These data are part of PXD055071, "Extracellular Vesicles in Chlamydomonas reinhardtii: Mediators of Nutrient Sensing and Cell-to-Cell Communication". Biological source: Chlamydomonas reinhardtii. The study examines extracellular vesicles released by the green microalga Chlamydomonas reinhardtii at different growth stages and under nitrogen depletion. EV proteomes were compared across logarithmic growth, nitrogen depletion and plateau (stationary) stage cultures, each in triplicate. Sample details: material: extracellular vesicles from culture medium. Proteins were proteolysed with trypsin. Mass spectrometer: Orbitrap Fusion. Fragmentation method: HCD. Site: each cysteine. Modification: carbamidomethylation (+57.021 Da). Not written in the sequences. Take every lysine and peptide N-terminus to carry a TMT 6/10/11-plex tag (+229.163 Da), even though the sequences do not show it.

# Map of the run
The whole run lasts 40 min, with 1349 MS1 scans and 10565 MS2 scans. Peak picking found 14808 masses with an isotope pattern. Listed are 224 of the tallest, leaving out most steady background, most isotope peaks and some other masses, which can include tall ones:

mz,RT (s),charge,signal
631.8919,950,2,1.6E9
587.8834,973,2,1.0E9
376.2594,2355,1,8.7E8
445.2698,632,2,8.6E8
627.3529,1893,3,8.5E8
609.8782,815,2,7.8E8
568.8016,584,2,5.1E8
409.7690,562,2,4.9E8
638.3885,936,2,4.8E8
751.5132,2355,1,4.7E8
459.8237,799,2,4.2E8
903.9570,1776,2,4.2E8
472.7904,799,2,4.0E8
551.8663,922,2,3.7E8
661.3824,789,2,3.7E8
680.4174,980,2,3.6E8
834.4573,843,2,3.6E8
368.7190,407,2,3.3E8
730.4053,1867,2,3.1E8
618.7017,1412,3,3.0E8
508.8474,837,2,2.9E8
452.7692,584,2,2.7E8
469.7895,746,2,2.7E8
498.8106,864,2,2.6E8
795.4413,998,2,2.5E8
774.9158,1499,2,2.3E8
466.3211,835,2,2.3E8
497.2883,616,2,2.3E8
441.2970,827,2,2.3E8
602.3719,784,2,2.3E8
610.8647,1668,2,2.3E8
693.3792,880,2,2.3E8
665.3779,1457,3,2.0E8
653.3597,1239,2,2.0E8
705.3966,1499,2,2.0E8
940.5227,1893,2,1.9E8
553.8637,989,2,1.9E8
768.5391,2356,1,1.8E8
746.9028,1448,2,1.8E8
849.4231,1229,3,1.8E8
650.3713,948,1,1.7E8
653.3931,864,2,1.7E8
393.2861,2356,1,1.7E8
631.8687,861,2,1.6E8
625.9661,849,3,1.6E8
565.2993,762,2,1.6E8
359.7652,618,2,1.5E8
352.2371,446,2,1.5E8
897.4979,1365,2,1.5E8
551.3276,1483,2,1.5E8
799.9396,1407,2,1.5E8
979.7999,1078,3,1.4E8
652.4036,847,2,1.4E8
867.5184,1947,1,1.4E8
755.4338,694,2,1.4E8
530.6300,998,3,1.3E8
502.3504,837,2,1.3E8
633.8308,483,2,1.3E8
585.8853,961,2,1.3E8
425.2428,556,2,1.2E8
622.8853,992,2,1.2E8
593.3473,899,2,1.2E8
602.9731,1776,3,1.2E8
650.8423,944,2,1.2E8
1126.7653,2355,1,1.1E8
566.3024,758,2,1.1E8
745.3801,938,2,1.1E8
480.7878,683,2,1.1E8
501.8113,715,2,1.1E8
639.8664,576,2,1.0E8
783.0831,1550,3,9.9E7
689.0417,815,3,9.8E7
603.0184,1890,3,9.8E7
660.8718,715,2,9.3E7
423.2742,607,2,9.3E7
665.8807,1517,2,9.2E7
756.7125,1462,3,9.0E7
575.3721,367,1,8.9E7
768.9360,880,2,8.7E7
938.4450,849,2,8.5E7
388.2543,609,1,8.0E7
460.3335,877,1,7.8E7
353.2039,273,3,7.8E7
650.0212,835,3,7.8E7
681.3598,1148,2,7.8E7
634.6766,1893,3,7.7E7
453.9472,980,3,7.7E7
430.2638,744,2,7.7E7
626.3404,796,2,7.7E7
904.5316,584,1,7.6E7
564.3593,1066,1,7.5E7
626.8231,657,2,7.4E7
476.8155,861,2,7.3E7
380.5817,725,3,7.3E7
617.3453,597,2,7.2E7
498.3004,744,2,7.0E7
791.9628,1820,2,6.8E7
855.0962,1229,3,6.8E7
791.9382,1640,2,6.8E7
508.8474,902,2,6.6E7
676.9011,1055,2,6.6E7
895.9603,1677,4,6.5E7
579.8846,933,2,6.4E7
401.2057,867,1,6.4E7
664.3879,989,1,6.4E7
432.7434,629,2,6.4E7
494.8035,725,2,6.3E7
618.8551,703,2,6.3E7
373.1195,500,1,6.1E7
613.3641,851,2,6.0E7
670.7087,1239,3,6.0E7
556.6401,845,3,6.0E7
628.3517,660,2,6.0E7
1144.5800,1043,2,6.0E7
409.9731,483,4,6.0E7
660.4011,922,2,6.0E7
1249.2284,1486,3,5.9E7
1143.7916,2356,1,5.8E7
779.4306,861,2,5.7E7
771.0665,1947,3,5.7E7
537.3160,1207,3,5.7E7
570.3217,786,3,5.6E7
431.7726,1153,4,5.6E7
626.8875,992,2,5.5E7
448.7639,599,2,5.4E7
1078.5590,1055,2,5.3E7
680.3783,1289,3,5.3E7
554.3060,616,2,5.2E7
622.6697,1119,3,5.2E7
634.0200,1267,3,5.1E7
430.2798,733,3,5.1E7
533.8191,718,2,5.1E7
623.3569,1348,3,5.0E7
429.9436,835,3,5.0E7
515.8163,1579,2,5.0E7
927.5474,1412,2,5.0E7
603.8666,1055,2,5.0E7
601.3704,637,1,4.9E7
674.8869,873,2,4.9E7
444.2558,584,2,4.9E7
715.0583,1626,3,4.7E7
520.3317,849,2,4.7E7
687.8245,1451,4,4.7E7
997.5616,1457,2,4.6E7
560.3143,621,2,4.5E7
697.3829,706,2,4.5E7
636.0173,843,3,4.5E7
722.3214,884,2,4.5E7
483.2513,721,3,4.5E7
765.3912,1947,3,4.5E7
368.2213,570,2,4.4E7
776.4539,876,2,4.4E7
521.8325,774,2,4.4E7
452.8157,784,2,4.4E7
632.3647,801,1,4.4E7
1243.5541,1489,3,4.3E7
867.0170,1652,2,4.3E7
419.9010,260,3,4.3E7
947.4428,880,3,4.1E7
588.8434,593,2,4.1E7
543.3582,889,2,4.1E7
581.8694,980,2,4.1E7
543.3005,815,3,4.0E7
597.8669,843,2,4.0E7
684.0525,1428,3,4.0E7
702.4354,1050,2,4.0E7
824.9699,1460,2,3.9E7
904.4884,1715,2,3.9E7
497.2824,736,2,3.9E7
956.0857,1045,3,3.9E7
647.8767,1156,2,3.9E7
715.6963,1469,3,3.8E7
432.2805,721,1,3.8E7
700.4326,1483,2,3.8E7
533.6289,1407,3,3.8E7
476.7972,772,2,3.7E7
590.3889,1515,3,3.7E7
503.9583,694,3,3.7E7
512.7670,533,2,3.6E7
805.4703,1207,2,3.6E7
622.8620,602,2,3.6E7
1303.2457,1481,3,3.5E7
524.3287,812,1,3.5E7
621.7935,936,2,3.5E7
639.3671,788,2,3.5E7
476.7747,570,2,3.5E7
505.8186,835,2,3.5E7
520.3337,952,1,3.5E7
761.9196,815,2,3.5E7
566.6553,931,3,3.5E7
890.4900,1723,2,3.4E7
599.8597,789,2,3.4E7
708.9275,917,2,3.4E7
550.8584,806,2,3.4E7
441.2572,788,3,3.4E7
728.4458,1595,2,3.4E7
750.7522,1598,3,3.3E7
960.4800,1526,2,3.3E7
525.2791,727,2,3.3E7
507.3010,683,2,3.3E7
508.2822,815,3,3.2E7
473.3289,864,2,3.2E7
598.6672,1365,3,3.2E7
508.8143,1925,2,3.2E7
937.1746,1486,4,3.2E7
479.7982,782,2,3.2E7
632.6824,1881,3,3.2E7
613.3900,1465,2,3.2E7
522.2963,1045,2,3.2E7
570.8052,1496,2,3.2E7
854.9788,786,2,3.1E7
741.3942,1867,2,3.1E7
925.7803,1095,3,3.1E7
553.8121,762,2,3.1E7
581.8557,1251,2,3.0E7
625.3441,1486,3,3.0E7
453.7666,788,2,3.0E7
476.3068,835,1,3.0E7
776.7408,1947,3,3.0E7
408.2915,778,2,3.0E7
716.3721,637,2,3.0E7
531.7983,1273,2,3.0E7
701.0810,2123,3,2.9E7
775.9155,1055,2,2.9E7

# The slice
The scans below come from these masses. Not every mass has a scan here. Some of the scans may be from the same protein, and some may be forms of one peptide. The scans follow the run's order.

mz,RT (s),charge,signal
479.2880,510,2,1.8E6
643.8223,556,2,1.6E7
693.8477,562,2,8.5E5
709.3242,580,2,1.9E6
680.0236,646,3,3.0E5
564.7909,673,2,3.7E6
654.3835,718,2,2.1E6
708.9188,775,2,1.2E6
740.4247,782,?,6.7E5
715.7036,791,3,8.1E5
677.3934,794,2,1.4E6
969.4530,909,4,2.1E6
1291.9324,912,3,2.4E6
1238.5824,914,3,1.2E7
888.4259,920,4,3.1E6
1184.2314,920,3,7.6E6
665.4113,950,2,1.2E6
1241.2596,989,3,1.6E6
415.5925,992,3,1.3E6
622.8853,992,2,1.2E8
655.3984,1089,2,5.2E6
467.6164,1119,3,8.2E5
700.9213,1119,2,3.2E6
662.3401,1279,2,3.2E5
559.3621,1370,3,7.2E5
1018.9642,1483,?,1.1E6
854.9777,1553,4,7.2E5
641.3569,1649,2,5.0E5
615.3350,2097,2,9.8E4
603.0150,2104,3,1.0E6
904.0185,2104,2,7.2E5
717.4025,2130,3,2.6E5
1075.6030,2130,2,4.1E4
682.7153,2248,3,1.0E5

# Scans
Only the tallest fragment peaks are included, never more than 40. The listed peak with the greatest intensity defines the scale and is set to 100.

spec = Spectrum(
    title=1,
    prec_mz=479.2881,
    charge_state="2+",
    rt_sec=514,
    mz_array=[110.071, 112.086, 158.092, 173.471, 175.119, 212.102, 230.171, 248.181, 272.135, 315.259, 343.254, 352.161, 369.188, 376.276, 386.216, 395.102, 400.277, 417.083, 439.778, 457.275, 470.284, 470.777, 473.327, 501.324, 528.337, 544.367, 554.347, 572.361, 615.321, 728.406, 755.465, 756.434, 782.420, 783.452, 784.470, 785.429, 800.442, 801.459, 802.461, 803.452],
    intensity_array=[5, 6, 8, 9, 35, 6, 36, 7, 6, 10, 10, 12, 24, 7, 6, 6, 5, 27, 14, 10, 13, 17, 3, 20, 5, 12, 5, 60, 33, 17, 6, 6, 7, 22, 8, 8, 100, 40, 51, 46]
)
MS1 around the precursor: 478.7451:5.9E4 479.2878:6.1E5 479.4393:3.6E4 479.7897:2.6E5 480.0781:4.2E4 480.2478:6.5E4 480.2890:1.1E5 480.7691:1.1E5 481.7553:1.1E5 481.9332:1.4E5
Annotation: y1 +R 175.119, y3 +PN 386.216, y6 +GTA 615.321, b1 +L 343.254, b2 +G 400.277, b3 +T 501.324, b4 +A 572.361, b6 +PN 783.452, y1-NH3 158.092, y2-NH3 272.135, y3-NH3 369.188, b4-H2O 554.347, a1 315.259, a3 473.327, a4 544.367, a6 755.465, precursor-H2O^2 470.284, precursor-NH3^2 470.777, Imm-R-NH3 112.086, whole tag 230.171
First choice: LGTAPNR
Probability correct: 0.45

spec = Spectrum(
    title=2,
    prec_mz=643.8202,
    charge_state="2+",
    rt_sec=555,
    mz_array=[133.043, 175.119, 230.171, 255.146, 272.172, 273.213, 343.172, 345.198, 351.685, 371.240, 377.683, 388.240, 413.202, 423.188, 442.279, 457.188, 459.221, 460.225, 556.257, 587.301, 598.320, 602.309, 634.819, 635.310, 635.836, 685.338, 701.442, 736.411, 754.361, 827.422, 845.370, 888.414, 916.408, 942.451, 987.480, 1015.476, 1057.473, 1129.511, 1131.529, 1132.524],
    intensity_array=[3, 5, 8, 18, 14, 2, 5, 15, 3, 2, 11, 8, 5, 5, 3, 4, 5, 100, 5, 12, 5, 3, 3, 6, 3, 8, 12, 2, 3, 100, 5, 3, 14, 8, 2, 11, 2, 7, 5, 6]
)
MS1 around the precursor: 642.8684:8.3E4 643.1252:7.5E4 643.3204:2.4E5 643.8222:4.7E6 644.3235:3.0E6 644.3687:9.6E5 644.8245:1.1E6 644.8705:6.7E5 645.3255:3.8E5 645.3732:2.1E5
Annotation: y1 +R 175.119, y2 +P 272.172, y3 +V 371.240, y4 +A 442.279, y5 +C 602.309, y7 +PQ 827.422, y8 +D 942.451, b1 +D 345.198, b2 +D 460.225, b4 +PQ 685.338, b5 +C 845.370, b6 +A 916.408, b7 +V 1015.476, y2-NH3 255.146, a6 888.414, a7 987.480, precursor-H2O^2 634.819, precursor-NH3^2 635.310, int PQCA 457.188, int PQCAV 556.257, Imm-C(cam) 133.043, whole tag 230.171
First choice: DDPQCAVPR
Probability correct: 0.99

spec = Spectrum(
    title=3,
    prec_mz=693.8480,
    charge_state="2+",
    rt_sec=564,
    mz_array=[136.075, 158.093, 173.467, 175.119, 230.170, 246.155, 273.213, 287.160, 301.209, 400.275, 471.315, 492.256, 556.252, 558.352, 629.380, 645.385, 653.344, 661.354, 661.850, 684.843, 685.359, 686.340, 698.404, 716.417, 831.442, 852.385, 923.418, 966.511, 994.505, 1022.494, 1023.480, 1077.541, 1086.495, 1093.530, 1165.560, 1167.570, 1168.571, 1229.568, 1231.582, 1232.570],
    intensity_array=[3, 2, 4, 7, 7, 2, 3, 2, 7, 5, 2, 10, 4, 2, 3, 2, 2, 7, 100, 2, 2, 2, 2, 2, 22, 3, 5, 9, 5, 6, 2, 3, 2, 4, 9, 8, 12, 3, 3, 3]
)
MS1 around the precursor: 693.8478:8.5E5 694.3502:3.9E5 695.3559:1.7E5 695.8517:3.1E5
Annotation: y1 +R 175.119, y2 +A 246.155, y4 +YM(ox) 556.252, y10 1086.495, b1 +A 301.209, b2 +V 400.275, b3 +A 471.315, b4 +S 558.352, b5 +S 645.385, b6 +A 716.417, b7 +D 831.442, b8 +Y 994.505, y1-NH3 158.093, y4-CH4SO 492.256, y8-CH4SO 852.385, y9-CH4SO 923.418, y10-CH4SO 1022.494, b6-H2O 698.404, b9-CH4SO 1077.541, a1 273.213, a8 966.511, precursor-CH4SO^2 661.850, precursor-H2O^2 684.843, Imm-Y 136.075, whole tag 230.170
First choice: AVASSADYM(ox)AR
Probability correct: 0.99

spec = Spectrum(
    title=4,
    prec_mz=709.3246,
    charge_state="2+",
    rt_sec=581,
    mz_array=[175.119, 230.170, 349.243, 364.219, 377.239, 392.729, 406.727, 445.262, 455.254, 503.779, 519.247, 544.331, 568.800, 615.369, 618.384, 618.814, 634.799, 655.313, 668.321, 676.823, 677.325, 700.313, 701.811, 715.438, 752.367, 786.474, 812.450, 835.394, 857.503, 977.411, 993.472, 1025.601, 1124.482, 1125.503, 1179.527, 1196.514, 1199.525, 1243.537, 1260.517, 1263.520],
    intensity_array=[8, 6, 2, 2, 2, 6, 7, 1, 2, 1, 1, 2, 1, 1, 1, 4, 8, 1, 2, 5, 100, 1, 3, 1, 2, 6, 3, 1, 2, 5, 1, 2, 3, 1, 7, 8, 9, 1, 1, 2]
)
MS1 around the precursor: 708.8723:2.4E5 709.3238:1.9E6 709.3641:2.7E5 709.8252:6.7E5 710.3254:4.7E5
Annotation: y1 +R 175.119, y5 519.247, b1 +F 377.239, b5 752.367, b10 1243.537, y10-CH4SO 977.411, b6-CH4SO 835.394, b8-CH4SO 993.472, b10-CH4SO 1179.527, a1 349.243, precursor-CH4SO^2 677.325, precursor-H2O^2 700.313, whole tag 230.170
First choice: FGGTCM(ox)ASADR
Probability correct: 0.65

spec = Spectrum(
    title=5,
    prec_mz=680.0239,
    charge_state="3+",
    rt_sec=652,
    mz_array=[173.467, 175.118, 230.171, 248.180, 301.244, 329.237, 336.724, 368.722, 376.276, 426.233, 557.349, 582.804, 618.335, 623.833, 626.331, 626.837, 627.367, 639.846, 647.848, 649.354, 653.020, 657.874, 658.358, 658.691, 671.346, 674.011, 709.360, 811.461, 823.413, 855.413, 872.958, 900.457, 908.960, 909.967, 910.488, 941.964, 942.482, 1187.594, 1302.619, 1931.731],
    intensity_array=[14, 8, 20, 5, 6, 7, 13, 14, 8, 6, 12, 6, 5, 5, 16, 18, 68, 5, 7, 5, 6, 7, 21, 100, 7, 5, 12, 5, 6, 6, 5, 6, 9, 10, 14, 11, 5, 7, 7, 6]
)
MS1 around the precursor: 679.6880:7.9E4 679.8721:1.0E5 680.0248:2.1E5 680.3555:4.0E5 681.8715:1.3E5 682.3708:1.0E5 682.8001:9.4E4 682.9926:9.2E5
Annotation: y1 +R 175.118, y4^2 +GM(ox)K 368.722, y5^2 +D 426.233, y13^2 855.413, b1 +V 329.237, b3 +VE 557.349, b9 1187.594, b10 +D 1302.619, y13-CH4SO^2 823.413, a1 301.244, precursor-CH4SO^3 658.691, precursor-H2O^3 674.011, whole tag 230.171
First choice: VVEPESTTDDGM(ox)KR
Probability correct: 0.55

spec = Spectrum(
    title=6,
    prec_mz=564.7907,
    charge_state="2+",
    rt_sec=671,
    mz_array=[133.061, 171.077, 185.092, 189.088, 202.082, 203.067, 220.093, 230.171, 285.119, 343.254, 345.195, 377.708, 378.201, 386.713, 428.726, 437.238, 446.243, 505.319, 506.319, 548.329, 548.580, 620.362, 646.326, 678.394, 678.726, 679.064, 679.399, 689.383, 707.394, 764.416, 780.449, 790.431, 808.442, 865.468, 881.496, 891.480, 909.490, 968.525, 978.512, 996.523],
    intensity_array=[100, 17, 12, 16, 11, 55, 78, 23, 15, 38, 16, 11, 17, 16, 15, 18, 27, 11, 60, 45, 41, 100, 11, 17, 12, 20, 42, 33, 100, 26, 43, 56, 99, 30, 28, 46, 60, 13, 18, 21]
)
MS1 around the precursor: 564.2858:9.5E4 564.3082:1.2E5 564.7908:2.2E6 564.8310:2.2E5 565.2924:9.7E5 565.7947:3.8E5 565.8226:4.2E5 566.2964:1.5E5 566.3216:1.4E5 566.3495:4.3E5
Annotation: y1 +N 133.061, y2 +S 220.093, b1 +L 343.254, b2 +Y 506.319, b3 +N 620.362, b4 +S 707.394, b5 +T 808.442, b6 +T 909.490, b7 +S 996.523, y2-H2O 202.082, y2-NH3 203.067, b4-H2O 689.383, b5-H2O 790.431, b6-H2O 891.480, b7-H2O 978.512, a4 679.399, a5 780.449, a6 881.496, a7 968.525, int ST-H2O 171.077, int ST 189.088, whole tag 230.171
First choice: LYNSTTSN
Probability correct: 0.98

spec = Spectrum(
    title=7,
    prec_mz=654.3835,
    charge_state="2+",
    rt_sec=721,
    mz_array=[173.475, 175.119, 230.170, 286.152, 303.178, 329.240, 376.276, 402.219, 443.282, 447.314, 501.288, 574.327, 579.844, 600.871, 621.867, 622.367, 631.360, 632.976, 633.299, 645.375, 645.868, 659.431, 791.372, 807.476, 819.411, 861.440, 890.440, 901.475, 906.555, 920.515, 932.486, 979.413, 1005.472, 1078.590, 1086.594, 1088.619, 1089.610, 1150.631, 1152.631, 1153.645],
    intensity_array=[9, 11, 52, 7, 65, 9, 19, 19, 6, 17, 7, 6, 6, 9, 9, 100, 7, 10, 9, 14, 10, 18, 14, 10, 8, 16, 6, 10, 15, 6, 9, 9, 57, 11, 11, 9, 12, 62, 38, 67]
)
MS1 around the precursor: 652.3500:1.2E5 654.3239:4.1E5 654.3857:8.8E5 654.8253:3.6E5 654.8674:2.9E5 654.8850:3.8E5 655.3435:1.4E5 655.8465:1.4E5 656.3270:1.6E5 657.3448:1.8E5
Annotation: y1 +K 376.276, y6 807.476, y7 +V 906.555, b2 +GD 402.219, b3 +V 501.288, b7 819.411, b8 +L 932.486, precursor-H2O^2 645.375, precursor-NH3^2 645.868, whole tag 230.170
First choice: GDVSSGSLK
Probability correct: 0.90

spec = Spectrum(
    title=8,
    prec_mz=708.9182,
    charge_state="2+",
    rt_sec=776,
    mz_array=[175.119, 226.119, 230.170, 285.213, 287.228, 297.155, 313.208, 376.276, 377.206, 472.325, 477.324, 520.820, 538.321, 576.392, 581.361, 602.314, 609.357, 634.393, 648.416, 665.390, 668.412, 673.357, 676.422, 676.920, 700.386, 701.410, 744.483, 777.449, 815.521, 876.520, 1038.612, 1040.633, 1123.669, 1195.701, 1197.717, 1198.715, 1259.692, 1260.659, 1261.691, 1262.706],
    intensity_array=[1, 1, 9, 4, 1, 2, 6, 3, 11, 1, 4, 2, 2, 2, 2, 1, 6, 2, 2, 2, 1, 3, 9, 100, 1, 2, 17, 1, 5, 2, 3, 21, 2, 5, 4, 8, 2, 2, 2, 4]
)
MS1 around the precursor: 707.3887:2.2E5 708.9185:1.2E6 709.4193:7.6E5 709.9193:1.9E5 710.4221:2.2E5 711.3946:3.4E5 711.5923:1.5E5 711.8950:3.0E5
Annotation: y1 +K 376.276, y2 +T 477.324, y3 +V 576.392, y5 +PA 744.483, y6 +A 815.521, y8 +PQ 1040.633, y8^2 520.820, b1 +M(ox) 377.206, b3 +PQ 602.314, b4 +A 673.357, b3-CH4SO 538.321, b4-CH4SO 609.357, b6-CH4SO 777.449, b7-CH4SO 876.520, precursor-CH4SO^2 676.920, int PQA 297.155, whole tag 230.170
First choice: M(ox)PQAPAVTK
Probability correct: 0.99

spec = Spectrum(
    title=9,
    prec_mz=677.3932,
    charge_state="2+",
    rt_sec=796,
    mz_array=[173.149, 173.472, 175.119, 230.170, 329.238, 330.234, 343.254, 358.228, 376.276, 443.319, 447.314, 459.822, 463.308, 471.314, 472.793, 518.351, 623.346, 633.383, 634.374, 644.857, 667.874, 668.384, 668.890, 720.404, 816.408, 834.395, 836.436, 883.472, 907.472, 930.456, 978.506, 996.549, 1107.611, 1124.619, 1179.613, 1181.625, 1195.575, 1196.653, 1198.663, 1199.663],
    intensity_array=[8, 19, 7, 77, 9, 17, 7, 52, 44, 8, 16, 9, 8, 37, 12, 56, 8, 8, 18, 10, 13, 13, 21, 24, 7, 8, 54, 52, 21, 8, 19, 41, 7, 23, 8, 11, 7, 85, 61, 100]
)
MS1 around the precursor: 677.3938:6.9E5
Annotation: y1 +K 376.276, y2 +A 447.314, y3 +A 518.351, y4 +D 633.383, y5 +S 720.404, y6 +Y 883.472, y7 +I 996.549, b1 +Q 358.228, b2 +I 471.314, b3 +Y 634.374, b5 +SD 836.436, b6 +A 907.472, b7 +A 978.506, a1 330.234, a2 443.319, precursor-H2O^2 668.384, whole tag 230.170, precursor-H2O^2 isotope 668.890
First choice: QIYSDAAK
Probability correct: 0.99

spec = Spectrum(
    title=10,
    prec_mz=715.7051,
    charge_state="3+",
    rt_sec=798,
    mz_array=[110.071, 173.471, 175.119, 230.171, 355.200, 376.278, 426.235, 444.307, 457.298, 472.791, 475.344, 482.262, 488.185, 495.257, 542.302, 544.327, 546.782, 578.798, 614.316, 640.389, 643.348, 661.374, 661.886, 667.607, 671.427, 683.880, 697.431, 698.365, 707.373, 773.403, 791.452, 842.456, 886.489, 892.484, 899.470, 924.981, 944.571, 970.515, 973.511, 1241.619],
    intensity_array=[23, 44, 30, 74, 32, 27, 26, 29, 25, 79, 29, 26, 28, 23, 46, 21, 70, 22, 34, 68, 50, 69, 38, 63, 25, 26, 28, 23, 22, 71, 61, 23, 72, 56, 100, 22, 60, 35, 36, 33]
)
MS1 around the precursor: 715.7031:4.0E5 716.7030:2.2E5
Annotation: y1 +R 175.119, y6 542.302, y7 +T 643.348, y10 +GAA 842.456, y11 +G 899.470, y12 +A 970.515, b2 +NL 457.298, b3 +S 544.327, b6 +N(deam)GG 773.403, b7 +L 886.489, b8 +S 973.511, b5-H2O 698.365, whole tag 230.171
First choice: NLSN(deam)GGLSNSAGGAATGPAAAR picked at isotope +1
Probability correct: 0.90

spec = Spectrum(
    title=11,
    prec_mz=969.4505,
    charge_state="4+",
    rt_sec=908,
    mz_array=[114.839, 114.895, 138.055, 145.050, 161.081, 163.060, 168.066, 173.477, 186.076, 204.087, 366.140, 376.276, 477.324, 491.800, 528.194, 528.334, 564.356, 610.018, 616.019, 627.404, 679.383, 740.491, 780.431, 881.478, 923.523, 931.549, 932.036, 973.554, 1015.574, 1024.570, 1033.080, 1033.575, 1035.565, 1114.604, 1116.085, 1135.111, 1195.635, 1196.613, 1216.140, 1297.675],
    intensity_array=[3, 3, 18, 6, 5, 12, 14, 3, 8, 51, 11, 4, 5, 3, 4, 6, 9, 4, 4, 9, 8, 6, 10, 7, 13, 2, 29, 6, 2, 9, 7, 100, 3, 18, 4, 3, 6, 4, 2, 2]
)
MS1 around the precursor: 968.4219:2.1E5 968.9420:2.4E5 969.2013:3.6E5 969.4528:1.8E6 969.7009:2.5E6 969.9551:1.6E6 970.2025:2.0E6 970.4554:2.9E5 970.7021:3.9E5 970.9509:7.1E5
Annotation: y1 +K 376.276, y2 +T 477.324, y3 +S 564.356, y4 +D 679.383, y5 +T 780.431, y6 +T 881.478, b4 528.334, b5 +V 627.404, b6 +L 740.491, ox HexNAc fragment 138.055, ox HexNAc-2H2O 168.066, ox HexNAc-H2O 186.076, ox HexNAc 204.087, ox HexHexNAc 366.140, ox Hex2HexNAc 528.194, Y0^2 932.036, Y1^2 1033.575, Y2^2 1135.111, Y3^2 1216.140
First choice: GGAIVLNQTTDSTK carrying about 2011 Da of N-glycan of unsettled composition, taking the precursor as the M+1 isotope peak
Probability correct: 0.90

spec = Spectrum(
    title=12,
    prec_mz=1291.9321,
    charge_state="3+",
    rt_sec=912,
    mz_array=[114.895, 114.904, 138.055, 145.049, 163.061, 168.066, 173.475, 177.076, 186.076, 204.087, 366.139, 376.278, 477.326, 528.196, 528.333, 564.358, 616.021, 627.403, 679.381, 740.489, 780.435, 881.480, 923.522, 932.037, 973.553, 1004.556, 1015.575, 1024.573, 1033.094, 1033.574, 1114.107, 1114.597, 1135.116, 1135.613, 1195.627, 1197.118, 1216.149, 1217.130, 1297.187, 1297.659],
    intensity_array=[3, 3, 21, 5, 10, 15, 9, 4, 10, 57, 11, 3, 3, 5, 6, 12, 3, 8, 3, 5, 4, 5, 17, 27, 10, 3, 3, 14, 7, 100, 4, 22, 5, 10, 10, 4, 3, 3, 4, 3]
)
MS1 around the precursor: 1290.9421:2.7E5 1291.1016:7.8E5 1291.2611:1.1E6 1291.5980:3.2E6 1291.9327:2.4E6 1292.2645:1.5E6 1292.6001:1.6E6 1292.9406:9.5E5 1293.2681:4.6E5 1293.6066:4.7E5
Annotation: y1 +K 376.278, y2 +T 477.326, y3 +S 564.358, y4 +D 679.381, y5 +T 780.435, y6 +T 881.480, b4 528.333, b5 +V 627.403, b6 +L 740.489, ox HexNAc fragment 138.055, ox HexNAc-2H2O 168.066, ox HexNAc-H2O 186.076, ox HexNAc 204.087, ox HexHexNAc 366.139, ox Hex2HexNAc 528.196, Y0^2 932.037, Y1^2 1033.574, Y2^2 1135.116, Y3^2 1216.149, Y2^2 isotope 1135.613
First choice: GGAIVLNQTTDSTK with an N-glycan of about 2011 Da, composition not settled
Probability correct: 0.90

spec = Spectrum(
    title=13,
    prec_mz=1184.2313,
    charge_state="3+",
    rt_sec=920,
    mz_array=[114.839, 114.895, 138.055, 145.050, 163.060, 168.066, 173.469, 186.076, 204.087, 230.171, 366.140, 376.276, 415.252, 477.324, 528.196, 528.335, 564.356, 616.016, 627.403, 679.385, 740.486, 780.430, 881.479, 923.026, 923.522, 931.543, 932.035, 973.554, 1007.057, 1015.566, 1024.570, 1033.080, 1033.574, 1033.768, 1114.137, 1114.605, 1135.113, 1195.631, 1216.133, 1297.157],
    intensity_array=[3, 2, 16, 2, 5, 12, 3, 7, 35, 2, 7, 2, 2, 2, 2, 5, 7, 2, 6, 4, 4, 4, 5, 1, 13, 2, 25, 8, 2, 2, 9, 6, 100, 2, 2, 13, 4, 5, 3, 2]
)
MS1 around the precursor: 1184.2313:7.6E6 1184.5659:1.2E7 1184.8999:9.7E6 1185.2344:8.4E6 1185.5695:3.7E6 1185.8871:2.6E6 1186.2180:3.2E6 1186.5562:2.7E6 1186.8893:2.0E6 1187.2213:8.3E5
Annotation: y1 +K 376.276, y2 +T 477.324, y3 +S 564.356, y4 +D 679.385, y5 +T 780.430, y6 +T 881.479, b3 +GGA 415.252, b4 +I 528.335, b5 +V 627.403, b6 +L 740.486, ox HexNAc fragment 138.055, ox HexNAc-2H2O 168.066, ox HexNAc-H2O 186.076, ox HexNAc 204.087, ox HexHexNAc 366.140, ox Hex2HexNAc 528.196, Y0^2 932.035, Y1^2 1033.574, Y2^2 1135.113, Y3^2 1216.133, Y4^2 1297.157, whole tag 230.171
First choice: GGAIVLNQTTDSTK, glycosylated (about 1687 Da of glycan, composition uncertain), taking the precursor as the M+1 isotope peak
Probability correct: 0.90

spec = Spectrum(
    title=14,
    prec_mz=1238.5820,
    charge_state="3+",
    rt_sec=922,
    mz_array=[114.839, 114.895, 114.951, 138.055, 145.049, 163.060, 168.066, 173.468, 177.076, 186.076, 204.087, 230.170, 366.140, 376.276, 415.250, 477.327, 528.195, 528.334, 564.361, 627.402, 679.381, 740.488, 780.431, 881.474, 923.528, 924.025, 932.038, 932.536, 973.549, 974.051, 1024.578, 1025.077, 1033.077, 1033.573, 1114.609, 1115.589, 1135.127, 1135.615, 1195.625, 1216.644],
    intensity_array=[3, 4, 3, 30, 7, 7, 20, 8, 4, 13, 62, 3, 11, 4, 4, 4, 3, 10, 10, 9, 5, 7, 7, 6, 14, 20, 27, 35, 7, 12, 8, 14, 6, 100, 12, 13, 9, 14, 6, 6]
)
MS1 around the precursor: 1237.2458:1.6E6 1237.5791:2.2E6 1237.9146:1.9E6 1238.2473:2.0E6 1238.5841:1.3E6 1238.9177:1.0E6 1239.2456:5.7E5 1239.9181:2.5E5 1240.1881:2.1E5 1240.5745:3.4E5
Annotation: y1 +K 376.276, y2 +T 477.327, y3 +S 564.361, y4 +D 679.381, y5 +T 780.431, y6 +T 881.474, b3 +GGA 415.250, b4 +I 528.334, b5 +V 627.402, b6 +L 740.488, ox HexNAc fragment 138.055, ox HexNAc-2H2O 168.066, ox HexNAc-H2O 186.076, ox HexNAc 204.087, ox HexHexNAc 366.140, ox Hex2HexNAc 528.195, Y0^2 932.038, Y1^2 1033.573, whole tag 230.170, Y0^2 isotope 932.536
First choice: GGAIVLNQTTDSTK, glycosylated (about 1851 Da of glycan, composition uncertain)
Probability correct: 0.90

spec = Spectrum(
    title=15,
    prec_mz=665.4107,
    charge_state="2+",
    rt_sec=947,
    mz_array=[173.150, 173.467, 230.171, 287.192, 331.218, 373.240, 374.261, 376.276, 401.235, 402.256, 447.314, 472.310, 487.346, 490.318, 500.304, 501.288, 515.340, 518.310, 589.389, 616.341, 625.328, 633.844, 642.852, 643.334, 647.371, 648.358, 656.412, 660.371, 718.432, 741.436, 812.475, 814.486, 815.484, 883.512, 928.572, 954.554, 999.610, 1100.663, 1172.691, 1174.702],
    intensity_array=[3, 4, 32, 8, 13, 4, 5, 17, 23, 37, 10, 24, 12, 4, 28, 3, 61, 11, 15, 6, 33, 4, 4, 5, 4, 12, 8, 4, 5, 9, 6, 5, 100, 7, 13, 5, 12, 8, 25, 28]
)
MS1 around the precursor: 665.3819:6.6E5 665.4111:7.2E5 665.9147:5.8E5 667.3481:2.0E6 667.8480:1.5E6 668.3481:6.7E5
Annotation: y1 +K 376.276, y2 +A 447.314, y4 +AA 589.389, y5 +E 718.432, y6 +P 815.484, y7 +L 928.572, y8 +A 999.610, y8^2 500.304, b1 +T 331.218, b2 +A 402.256, b3 +L 515.340, b5 +PE 741.436, b6 +A 812.475, b7 +A 883.512, b8 +A 954.554, a2 374.261, a3 487.346, precursor-H2O^2 656.412, whole tag 230.171
First choice: TALPEAAAK
Probability correct: 0.99

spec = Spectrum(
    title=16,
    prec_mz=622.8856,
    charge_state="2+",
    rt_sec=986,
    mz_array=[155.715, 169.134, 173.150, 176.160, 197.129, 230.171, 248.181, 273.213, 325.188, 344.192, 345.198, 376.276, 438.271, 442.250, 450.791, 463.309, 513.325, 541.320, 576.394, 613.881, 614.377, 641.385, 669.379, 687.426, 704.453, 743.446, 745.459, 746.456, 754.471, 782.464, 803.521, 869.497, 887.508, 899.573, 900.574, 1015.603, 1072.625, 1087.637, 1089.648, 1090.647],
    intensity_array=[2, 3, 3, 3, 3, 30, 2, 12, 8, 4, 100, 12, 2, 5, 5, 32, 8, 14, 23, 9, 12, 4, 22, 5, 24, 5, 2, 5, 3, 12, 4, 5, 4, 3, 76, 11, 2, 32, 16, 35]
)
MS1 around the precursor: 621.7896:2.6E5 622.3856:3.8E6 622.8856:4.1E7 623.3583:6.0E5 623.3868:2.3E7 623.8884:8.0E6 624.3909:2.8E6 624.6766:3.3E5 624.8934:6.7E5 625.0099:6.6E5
Annotation: y1 +K 376.276, y2 +S 463.309, y3 +I 576.394, y4 +Q 704.453, y5 +V 803.521, y6 +P 900.574, y6^2 450.791, b1 +D 345.198, b2 +P 442.250, b3 +V 541.320, b4 +Q 669.379, b5 +I 782.464, b6 +S 869.497, y4-NH3 687.426, a3 513.325, a4 641.385, a5 754.471, precursor-H2O^2 613.881, precursor-NH3^2 614.377, int PV-CO 169.134, int PV 197.129, int PVQ 325.188, int PVQI 438.271, whole tag 230.171
First choice: DPVQISK
Probability correct: 0.95

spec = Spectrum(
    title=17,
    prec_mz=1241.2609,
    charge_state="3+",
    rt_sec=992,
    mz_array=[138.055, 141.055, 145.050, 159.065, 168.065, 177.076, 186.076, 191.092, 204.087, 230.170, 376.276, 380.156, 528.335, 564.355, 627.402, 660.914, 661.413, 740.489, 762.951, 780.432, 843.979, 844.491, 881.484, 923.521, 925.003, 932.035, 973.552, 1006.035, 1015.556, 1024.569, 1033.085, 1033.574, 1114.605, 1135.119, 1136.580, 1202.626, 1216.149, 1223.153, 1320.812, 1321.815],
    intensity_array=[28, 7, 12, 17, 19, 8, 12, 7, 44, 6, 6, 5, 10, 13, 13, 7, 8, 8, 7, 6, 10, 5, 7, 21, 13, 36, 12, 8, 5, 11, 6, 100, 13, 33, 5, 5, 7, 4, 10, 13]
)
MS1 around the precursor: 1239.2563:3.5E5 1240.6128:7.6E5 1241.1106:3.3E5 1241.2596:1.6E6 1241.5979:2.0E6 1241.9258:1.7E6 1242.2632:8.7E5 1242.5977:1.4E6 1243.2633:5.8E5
Annotation: y1 +K 376.276, y3 +ST 564.355, y5 +TD 780.432, y6 +T 881.484, b4 528.335, b5 +V 627.402, b6 +L 740.489, ox HexNAc fragment 138.055, ox HexNAc-2H2O 168.065, ox HexNAc-H2O 186.076, ox HexNAc 204.087, Y0^2 932.035, Y1^2 1033.574, Y2^2 1135.119, Y3^2 1216.149, whole tag 230.170
First choice: GGAIVLNQTTDSTK with an N-glycan of about 1858 Da, composition not settled, taking the precursor as the M+1 isotope peak
Probability correct: 0.90

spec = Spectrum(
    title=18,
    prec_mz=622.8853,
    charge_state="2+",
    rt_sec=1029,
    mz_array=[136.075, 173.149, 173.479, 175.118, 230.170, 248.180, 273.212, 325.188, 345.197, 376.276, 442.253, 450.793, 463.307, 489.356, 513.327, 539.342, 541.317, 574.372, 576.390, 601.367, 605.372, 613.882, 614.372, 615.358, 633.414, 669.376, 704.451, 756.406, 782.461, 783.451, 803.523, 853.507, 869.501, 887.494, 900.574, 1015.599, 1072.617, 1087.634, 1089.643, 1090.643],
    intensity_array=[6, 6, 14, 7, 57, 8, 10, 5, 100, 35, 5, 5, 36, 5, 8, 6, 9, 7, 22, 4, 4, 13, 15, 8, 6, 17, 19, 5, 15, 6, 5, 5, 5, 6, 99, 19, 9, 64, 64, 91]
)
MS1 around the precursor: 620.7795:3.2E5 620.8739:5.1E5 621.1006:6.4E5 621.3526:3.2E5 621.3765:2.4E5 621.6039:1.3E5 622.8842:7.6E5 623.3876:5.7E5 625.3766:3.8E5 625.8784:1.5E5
The same precursor as scan 16. The peaks in common include that scan's b6, y1, y2, y3, y4, y5, y6 and y6^2.
Annotation: y1 +K 376.276, y2 +S 463.307, y3 +I 576.390, y4 +Q 704.451, y5 +V 803.523, y6 +P 900.574, y6^2 450.793, b1 +D 345.197, b2 +P 442.253, b3 +V 541.317, b4 +Q 669.376, b5 +I 782.461, b6 +S 869.501, a3 513.327, precursor-H2O^2 613.882, precursor-NH3^2 614.372, int PVQ 325.188, whole tag 230.170
First choice: DPVQISK
Probability correct: 0.95

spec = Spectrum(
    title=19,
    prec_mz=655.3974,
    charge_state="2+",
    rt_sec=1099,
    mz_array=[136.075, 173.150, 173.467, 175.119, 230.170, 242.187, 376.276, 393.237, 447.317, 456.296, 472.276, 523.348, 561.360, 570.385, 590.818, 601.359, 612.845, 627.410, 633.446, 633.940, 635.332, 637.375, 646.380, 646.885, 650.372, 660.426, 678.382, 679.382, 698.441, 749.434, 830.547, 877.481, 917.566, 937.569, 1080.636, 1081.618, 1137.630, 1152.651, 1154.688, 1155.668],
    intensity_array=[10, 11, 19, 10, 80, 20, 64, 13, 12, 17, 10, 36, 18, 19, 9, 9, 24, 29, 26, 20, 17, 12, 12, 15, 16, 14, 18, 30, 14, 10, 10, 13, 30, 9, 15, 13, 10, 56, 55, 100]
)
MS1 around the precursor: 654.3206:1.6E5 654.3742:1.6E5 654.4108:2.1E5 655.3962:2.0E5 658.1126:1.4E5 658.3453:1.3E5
Annotation: y1 +K 376.276, y2 +A 447.317, y3 +N 561.360, y4 +V 660.426, y7 +SGL 917.566, b1 +Y 393.237, b4 +SGL 650.372, b5 +V 749.434, precursor-NH3^2 646.885, Imm-Y 136.075, whole tag 230.170
First choice: YSGLVNAK
Probability correct: 0.99

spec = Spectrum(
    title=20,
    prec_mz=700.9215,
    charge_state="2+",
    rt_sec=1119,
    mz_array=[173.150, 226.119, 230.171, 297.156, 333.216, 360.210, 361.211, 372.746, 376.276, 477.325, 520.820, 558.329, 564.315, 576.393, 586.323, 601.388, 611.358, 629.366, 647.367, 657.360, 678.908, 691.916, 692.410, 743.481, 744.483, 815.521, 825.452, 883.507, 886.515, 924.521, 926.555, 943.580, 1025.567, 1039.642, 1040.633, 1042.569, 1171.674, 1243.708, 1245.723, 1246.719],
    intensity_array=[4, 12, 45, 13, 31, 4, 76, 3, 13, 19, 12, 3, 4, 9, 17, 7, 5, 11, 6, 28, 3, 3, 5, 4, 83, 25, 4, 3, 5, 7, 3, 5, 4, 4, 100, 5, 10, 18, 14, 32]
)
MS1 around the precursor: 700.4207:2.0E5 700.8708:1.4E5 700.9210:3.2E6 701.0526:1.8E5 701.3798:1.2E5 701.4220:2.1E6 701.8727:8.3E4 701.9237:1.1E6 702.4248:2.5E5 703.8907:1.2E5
Against scan 8, the neutral mass is about 15.99 Da lighter. The peaks in common include that scan's y1, y2, y3, y5, y6, y8 and y8^2. Moved by the same mass: that scan's b1 to 361.211, b3 to 586.323, b4 to 657.360.
Annotation: y1 +K 376.276, y2 +T 477.325, y3 +V 576.393, y5 +PA 744.483, y5^2 372.746, y6 +A 815.521, y7 +Q 943.580, y8 +P 1040.633, y8^2 520.820, b1 +M 361.211, b3 +PQ 586.323, b4 +A 657.360, b6 +PA 825.452, b7 +V 924.521, b8 +T 1025.567, y7-NH3 926.555, a1 333.216, a3 558.329, a4 629.366, precursor-H2O^2 691.916, precursor-NH3^2 692.410, int PQ 226.119, int PQA 297.156, int PQAPAV 564.315, whole tag 230.171
First choice: MPQAPAVTK
Probability correct: 0.99

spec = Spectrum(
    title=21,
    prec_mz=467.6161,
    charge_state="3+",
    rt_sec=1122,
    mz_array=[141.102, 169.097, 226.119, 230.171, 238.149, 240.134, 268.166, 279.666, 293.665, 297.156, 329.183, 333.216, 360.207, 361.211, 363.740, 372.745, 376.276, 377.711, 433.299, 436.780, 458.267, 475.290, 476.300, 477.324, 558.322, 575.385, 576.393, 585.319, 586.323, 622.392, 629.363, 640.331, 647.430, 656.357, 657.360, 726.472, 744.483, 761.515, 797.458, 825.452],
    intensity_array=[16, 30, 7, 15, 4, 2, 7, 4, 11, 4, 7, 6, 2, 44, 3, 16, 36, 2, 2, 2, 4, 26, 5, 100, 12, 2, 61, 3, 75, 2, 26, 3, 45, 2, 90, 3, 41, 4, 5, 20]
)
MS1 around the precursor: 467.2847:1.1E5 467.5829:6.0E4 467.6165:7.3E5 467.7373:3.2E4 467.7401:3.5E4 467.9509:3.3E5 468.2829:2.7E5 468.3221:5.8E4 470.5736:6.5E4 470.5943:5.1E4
Same neutral mass as scan 20, at another charge and at about the same time. The peaks in common include that scan's b3, b4, b6, y1, y2, y3, y5 and y5^2.
Annotation: y1 +K 376.276, y2 +T 477.324, y3 +V 576.393, y4 +A 647.430, y5 +P 744.483, y5^2 372.745, b1 +M 361.211, b2 +P 458.267, b3 +Q 586.323, b4 +A 657.360, b6 +PA 825.452, y5-H2O 726.472, y5-H2O^2 363.740, b4-NH3 640.331, a1 333.216, a3 558.322, a4 629.363, a6 797.458, int AP-CO 141.102, int AP 169.097, int PQ 226.119, int APA 240.134, int PAV 268.166, int PQA 297.156, whole tag 230.171
First choice: MPQAPAVTK
Probability correct: 0.99

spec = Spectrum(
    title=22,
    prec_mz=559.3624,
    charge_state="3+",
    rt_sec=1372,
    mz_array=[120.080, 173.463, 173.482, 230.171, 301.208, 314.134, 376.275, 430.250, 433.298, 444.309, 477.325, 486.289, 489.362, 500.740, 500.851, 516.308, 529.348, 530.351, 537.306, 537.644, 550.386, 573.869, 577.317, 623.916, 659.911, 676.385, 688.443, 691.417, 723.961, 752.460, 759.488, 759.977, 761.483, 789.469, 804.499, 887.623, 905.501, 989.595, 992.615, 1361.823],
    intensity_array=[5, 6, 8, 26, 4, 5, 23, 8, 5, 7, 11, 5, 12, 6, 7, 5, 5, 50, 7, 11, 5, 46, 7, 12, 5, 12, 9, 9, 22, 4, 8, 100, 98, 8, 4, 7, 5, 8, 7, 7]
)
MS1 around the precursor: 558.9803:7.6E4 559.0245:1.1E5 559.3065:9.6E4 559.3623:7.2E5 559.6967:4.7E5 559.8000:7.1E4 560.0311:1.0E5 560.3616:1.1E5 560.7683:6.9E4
Annotation: y1 +K 376.275, y2 +G 433.298, y3 +P 530.351, y4 +K 887.623, y4^2 444.309, y5^2 +I 500.851, y6^2 +V 550.386, y7^2 +F 623.916, y8^2 +E 688.443, b1 +A 301.208, b2 +E 430.250, b3 +F 577.317, b4 +V 676.385, b5 +I 789.469, b6^2 +K 573.869, a5 761.483, Imm-F 120.080, whole tag 230.171
First choice: AEFVIKPGK
Probability correct: 0.99

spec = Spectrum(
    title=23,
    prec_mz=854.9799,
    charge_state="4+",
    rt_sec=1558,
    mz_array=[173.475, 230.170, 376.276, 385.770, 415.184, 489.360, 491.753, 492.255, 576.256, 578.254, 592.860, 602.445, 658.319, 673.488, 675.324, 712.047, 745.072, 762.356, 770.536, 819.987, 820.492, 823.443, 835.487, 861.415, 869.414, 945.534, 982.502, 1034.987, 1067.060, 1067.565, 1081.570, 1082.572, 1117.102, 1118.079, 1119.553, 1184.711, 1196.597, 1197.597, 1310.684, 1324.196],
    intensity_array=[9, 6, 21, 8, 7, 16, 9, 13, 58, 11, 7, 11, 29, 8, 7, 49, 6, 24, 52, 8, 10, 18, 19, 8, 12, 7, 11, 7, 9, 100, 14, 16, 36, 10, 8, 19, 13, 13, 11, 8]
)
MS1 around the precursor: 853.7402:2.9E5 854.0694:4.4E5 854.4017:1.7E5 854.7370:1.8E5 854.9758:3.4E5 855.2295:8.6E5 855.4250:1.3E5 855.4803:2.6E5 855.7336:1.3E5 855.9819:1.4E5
Annotation: y1 +K 376.276, y2 +L 489.360, y3 +L 602.445, y4 +A 673.488, y5 +P 770.536, y5^2 385.770, y18^2 1081.570, b6 1184.711, b6^2 592.860, b11^2 835.487, b13^2 +GY 945.534, b15^2 +ED 1067.565, b15^3 712.047, b16^2 +V 1117.102, b16^3 745.072, b20^2 1324.196, int PTSE 415.184, whole tag 230.170
First choice: KQTDRPAVSIDGYEDVPTSEPALLK
Probability correct: 0.90

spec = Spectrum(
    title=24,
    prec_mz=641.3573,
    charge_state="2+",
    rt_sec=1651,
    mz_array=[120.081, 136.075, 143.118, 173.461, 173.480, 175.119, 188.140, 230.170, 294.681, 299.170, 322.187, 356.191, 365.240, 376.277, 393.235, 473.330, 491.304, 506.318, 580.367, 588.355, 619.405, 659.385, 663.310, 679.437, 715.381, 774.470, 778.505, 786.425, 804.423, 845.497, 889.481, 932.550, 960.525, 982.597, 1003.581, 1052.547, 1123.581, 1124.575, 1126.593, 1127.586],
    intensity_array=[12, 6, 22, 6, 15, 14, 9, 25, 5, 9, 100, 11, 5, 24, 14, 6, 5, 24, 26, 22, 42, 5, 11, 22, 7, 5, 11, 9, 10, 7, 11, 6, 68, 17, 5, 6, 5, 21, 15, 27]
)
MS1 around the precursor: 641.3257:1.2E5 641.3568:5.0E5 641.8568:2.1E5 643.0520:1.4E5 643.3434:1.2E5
Annotation: y1 +R 175.119, y2 +F 322.187, y5 +PED 663.310, y7 +LL 889.481, b1 +Y 393.235, b2 +L 506.318, b3 +L 619.405, b5 +PE 845.497, b6 +D 960.525, a1 365.240, Imm-F 120.081, Imm-Y 136.075, whole tag 230.170
First choice: YLLPEDFR
Probability correct: 0.99

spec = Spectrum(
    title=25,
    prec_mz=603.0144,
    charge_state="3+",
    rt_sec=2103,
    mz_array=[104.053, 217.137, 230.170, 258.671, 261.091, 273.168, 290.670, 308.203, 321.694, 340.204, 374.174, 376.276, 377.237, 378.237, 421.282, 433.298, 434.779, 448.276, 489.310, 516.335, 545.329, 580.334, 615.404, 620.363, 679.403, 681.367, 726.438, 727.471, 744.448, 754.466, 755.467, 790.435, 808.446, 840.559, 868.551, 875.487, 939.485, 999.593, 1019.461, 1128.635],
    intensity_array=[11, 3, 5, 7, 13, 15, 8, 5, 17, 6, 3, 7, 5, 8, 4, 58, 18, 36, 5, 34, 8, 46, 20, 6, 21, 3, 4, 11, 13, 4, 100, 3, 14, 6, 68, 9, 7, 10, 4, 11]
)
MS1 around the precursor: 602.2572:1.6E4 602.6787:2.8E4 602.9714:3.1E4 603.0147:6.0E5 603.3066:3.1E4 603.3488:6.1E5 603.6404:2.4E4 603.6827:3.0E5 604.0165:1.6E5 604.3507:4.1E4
Annotation: y1 +K 376.276, y2 +G 433.298, y3 +M(ox) 580.334, y3^2 290.670, y4 +V 679.403, y4^2 340.204, y5 +E 808.446, y6 +M 939.485, b1 +F 377.237, b2 +A 448.276, b3 +P 545.329, b5 +PL 755.467, b6 +L 868.551, b7 +M 999.593, b8 +E 1128.635, y3-CH4SO 516.335, y3-CH4SO^2 258.671, y4-CH4SO 615.404, y4-CH4SO^2 308.203, y5-CH4SO 744.448, y5-H2O 790.435, y6-CH4SO 875.487, a5 727.471, a6 840.559, int ME 261.091, int LME 374.174, int PPLL 421.282, int PPLLME 681.367, Imm-M 104.053, whole tag 230.170
First choice: FAPPLLMEVM(ox)GK
Probability correct: 0.99

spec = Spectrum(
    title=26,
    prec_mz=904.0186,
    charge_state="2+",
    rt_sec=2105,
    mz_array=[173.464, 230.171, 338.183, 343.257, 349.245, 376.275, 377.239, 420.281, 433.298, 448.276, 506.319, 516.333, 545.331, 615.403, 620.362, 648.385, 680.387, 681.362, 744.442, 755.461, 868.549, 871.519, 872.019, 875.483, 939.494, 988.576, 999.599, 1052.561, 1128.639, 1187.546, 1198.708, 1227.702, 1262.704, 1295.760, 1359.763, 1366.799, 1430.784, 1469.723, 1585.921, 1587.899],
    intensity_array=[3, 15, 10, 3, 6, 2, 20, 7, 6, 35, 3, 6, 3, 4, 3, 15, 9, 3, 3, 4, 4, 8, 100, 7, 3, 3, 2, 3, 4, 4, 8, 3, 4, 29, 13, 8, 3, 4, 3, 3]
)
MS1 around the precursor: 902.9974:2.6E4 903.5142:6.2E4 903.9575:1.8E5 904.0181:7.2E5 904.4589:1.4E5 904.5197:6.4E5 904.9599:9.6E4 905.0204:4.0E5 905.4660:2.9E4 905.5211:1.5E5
The same neutral mass as scan 25, at another charge and at about the same time. Shared peaks include scan 25's b3, b5, b6, b7, b8, y1, y2 and y6.
Annotation: y1 +K 376.275, y2 +G 433.298, y6 939.494, y7 +L 1052.561, y9 +PL 1262.704, y10 +P 1359.763, y10^2 680.387, y11 +A 1430.784, b1 +F 377.239, b2 +A 448.276, b3 +P 545.331, b5 +PL 755.461, b6 +L 868.549, b7 +M 999.599, b8 +E 1128.639, b9 +V 1227.702, y3-CH4SO 516.333, y4-CH4SO 615.403, y5-CH4SO 744.442, y6-CH4SO 875.483, y7-CH4SO 988.576, y9-CH4SO 1198.708, y10-CH4SO 1295.760, y10-CH4SO^2 648.385, y11-CH4SO 1366.799, a1 349.245, a2 420.281, precursor-CH4SO^2 872.019, int PPLLME 681.362, whole tag 230.171
First choice: FAPPLLMEVM(ox)GK
Probability correct: 0.99

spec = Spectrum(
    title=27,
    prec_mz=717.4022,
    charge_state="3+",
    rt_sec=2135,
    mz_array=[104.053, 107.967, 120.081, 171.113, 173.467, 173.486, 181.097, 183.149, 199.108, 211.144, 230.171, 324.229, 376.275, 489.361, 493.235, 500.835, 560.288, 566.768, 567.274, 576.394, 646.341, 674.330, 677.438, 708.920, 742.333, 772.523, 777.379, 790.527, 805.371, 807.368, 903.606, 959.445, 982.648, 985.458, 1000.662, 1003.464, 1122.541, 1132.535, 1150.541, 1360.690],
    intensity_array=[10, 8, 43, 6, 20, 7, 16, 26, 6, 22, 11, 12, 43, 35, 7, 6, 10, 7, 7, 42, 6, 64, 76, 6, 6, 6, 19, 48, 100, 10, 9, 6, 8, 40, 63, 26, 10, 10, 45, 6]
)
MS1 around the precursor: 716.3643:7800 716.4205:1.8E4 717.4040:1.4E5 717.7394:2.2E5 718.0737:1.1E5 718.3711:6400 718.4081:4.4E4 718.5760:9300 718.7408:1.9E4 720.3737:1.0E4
Annotation: y1 +K 376.275, y2 +L 489.361, y3 +S 576.394, y4 +T 677.438, y5 +L 790.527, y6 +I 903.606, y7 +P 1000.662, y7^2 500.835, b4 560.288, b5 +N 674.330, b6 +M 805.371, b8 +PT 1003.464, b9 +F 1150.541, b11 +PI 1360.690, y5-H2O 772.523, y7-H2O 982.648, b8-H2O 985.458, b9-H2O 1132.535, a5 646.341, a6 777.379, a9 1122.541, int PT-CO 171.113, int PT-H2O 181.097, int PI-CO 183.149, int PT 199.108, int PI 211.144, int PIL 324.229, Imm-M 104.053, Imm-F 120.081, whole tag 230.171
First choice: GDSANMPTFPILTSLK
Probability correct: 0.99

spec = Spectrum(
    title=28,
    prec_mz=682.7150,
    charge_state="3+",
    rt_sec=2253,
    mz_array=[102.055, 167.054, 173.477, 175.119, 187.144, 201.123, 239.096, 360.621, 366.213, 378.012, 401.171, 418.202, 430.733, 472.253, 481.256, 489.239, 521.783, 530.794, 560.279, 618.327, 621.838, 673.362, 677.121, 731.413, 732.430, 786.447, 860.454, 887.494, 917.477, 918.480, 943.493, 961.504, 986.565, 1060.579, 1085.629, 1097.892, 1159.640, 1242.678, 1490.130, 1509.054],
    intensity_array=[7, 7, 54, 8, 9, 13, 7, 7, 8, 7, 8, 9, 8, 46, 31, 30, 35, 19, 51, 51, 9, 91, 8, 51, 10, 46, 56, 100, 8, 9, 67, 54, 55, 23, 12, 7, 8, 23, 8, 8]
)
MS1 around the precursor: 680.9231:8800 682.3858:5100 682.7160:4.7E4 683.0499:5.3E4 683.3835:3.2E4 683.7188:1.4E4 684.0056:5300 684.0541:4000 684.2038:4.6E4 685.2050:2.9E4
Annotation: y1 +R 175.119, y3 +NE 418.202, y4 +A 489.239, y5 +A 560.279, y6 +I 673.362, y7 +I 786.447, y8 +T 887.494, y9 +V 986.565, y10 +V 1085.629, b4 618.327, b5 +L 731.413, b6 +E 860.454, b7 +T 961.504, b8 +V 1060.579, b9 +V 1159.640, b7-H2O 943.493, b10-H2O 1242.678, int TV 201.123, Imm-E 102.055
First choice: ATSELETVVTIIAANER
Probability correct: 0.99

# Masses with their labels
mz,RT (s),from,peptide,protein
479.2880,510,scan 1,LGTAPNR (only a guess),"Protein kinase domain-containing protein (A0A2K3DVW7), if the peptide is right"
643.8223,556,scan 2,DDPQCAVPR,Peptidase M11 gametolysin domain-containing protein (A8IZV1)
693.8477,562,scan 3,AVASSADYM(ox)AR,ACT domain-containing protein (A0A2K3CNJ5)
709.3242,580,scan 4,FGGTCM(ox)ASADR (uncertain),"ACT domain-containing protein (A0A2K3CNJ5), if the peptide is right"
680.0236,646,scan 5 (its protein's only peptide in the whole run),VVEPESTTDDGM(ox)KR (uncertain),"TRP-like ion channel (Q0Z852), if the peptide is right (rests on one peptide)"
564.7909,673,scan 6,LYNSTTSN,Uncharacterized protein (A0A2K3CPG2)
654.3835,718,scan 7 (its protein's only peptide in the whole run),GDVSSGSLK,Peptidase M11 gametolysin domain-containing protein (A0A2K3D1D8) (rests on one peptide)
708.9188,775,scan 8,M(ox)PQAPAVTK,Peptidase M11 gametolysin domain-containing protein (A8IZV1)
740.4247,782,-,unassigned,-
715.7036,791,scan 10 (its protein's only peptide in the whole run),NLSN(deam)GGLSNSAGGAATGPAAAR picked at isotope +1,Uncharacterized protein (A0A2K3CP38) (rests on one peptide)
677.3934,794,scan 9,QIYSDAAK,Protein kinase domain-containing protein (A0A2K3DVW7)
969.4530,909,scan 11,"GGAIVLNQTTDSTK, glycosylated (about 2011 Da of glycan, composition uncertain), taking the precursor as the M+1 isotope peak",Uncharacterized protein (A0A2K3CPG2)
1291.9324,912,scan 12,GGAIVLNQTTDSTK plus an N-glycan near 2011 Da; its composition is open,Uncharacterized protein (A0A2K3CPG2)
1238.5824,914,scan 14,"GGAIVLNQTTDSTK, glycosylated (about 1851 Da of glycan, composition uncertain)",Uncharacterized protein (A0A2K3CPG2)
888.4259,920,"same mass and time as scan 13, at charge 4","GGAIVLNQTTDSTK plus an N-glycan near 1687 Da; its composition is open, taking the precursor as the M+1 isotope peak",Uncharacterized protein (A0A2K3CPG2)
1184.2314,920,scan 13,"GGAIVLNQTTDSTK, glycosylated (about 1687 Da of glycan, composition uncertain), taking the precursor as the M+1 isotope peak",Uncharacterized protein (A0A2K3CPG2)
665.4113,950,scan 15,TALPEAAAK,Choline transporter-like protein (A0A2K3E635)
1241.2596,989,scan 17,"GGAIVLNQTTDSTK, glycosylated (about 1858 Da of glycan, composition uncertain), taking the precursor as the M+1 isotope peak",Uncharacterized protein (A0A2K3CPG2)
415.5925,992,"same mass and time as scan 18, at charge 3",DPVQISK,Uncharacterized protein (A0A2K3CPG2)
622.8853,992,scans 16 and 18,DPVQISK,Uncharacterized protein (A0A2K3CPG2)
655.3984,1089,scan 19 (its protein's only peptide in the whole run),YSGLVNAK,Ribosomal eL28/Mak16 domain-containing protein (A0A2K3D7C4) (rests on one peptide)
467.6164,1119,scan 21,MPQAPAVTK,Peptidase M11 gametolysin domain-containing protein (A8IZV1)
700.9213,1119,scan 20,MPQAPAVTK,Peptidase M11 gametolysin domain-containing protein (A8IZV1)
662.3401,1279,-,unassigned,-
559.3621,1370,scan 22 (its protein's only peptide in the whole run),AEFVIKPGK,DEK-C domain-containing protein (A8JH97) (rests on one peptide)
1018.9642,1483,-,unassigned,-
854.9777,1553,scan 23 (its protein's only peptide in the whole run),KQTDRPAVSIDGYEDVPTSEPALLK,Granulins domain-containing protein (A8I5R9) (rests on one peptide)
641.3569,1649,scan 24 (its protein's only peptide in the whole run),YLLPEDFR,CobW C-terminal domain-containing protein (A0A2K3CSE2) (rests on one peptide)
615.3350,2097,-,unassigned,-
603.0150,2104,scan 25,FAPPLLMEVM(ox)GK,Choline transporter-like protein (A0A2K3E635)
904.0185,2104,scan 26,FAPPLLMEVM(ox)GK,Choline transporter-like protein (A0A2K3E635)
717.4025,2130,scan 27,GDSANMPTFPILTSLK,Choline transporter-like protein (A0A2K3E635)
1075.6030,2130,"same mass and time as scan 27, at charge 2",GDSANMPTFPILTSLK,Choline transporter-like protein (A0A2K3E635)
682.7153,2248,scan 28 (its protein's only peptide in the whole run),ATSELETVVTIIAANER,LMBR1-like membrane protein (A0A2K3DBA5) (rests on one peptide)

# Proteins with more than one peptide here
- Scans 2, 8, 20 and 21: 2 peptides of Peptidase M11 gametolysin domain-containing protein (CHLRE_09g393700v5, A8IZV1). These scans cover residues 96-104 and 211-219 of its 647 residues.
- Scans 6, 11, 12, 13, 14, 16, 17 and 18: 3 peptides of Uncharacterized protein (CHLRE_17g708750v5, A0A2K3CPG2). These scans cover residues 174-180, 211-224 and 307-314 of its 314 residues.
- Scans 15, 25, 26 and 27: 3 peptides of Choline transporter-like protein (CHLRE_01g021500v5, A0A2K3E635). These scans cover residues 573-588 and 779-799 of its 803 residues.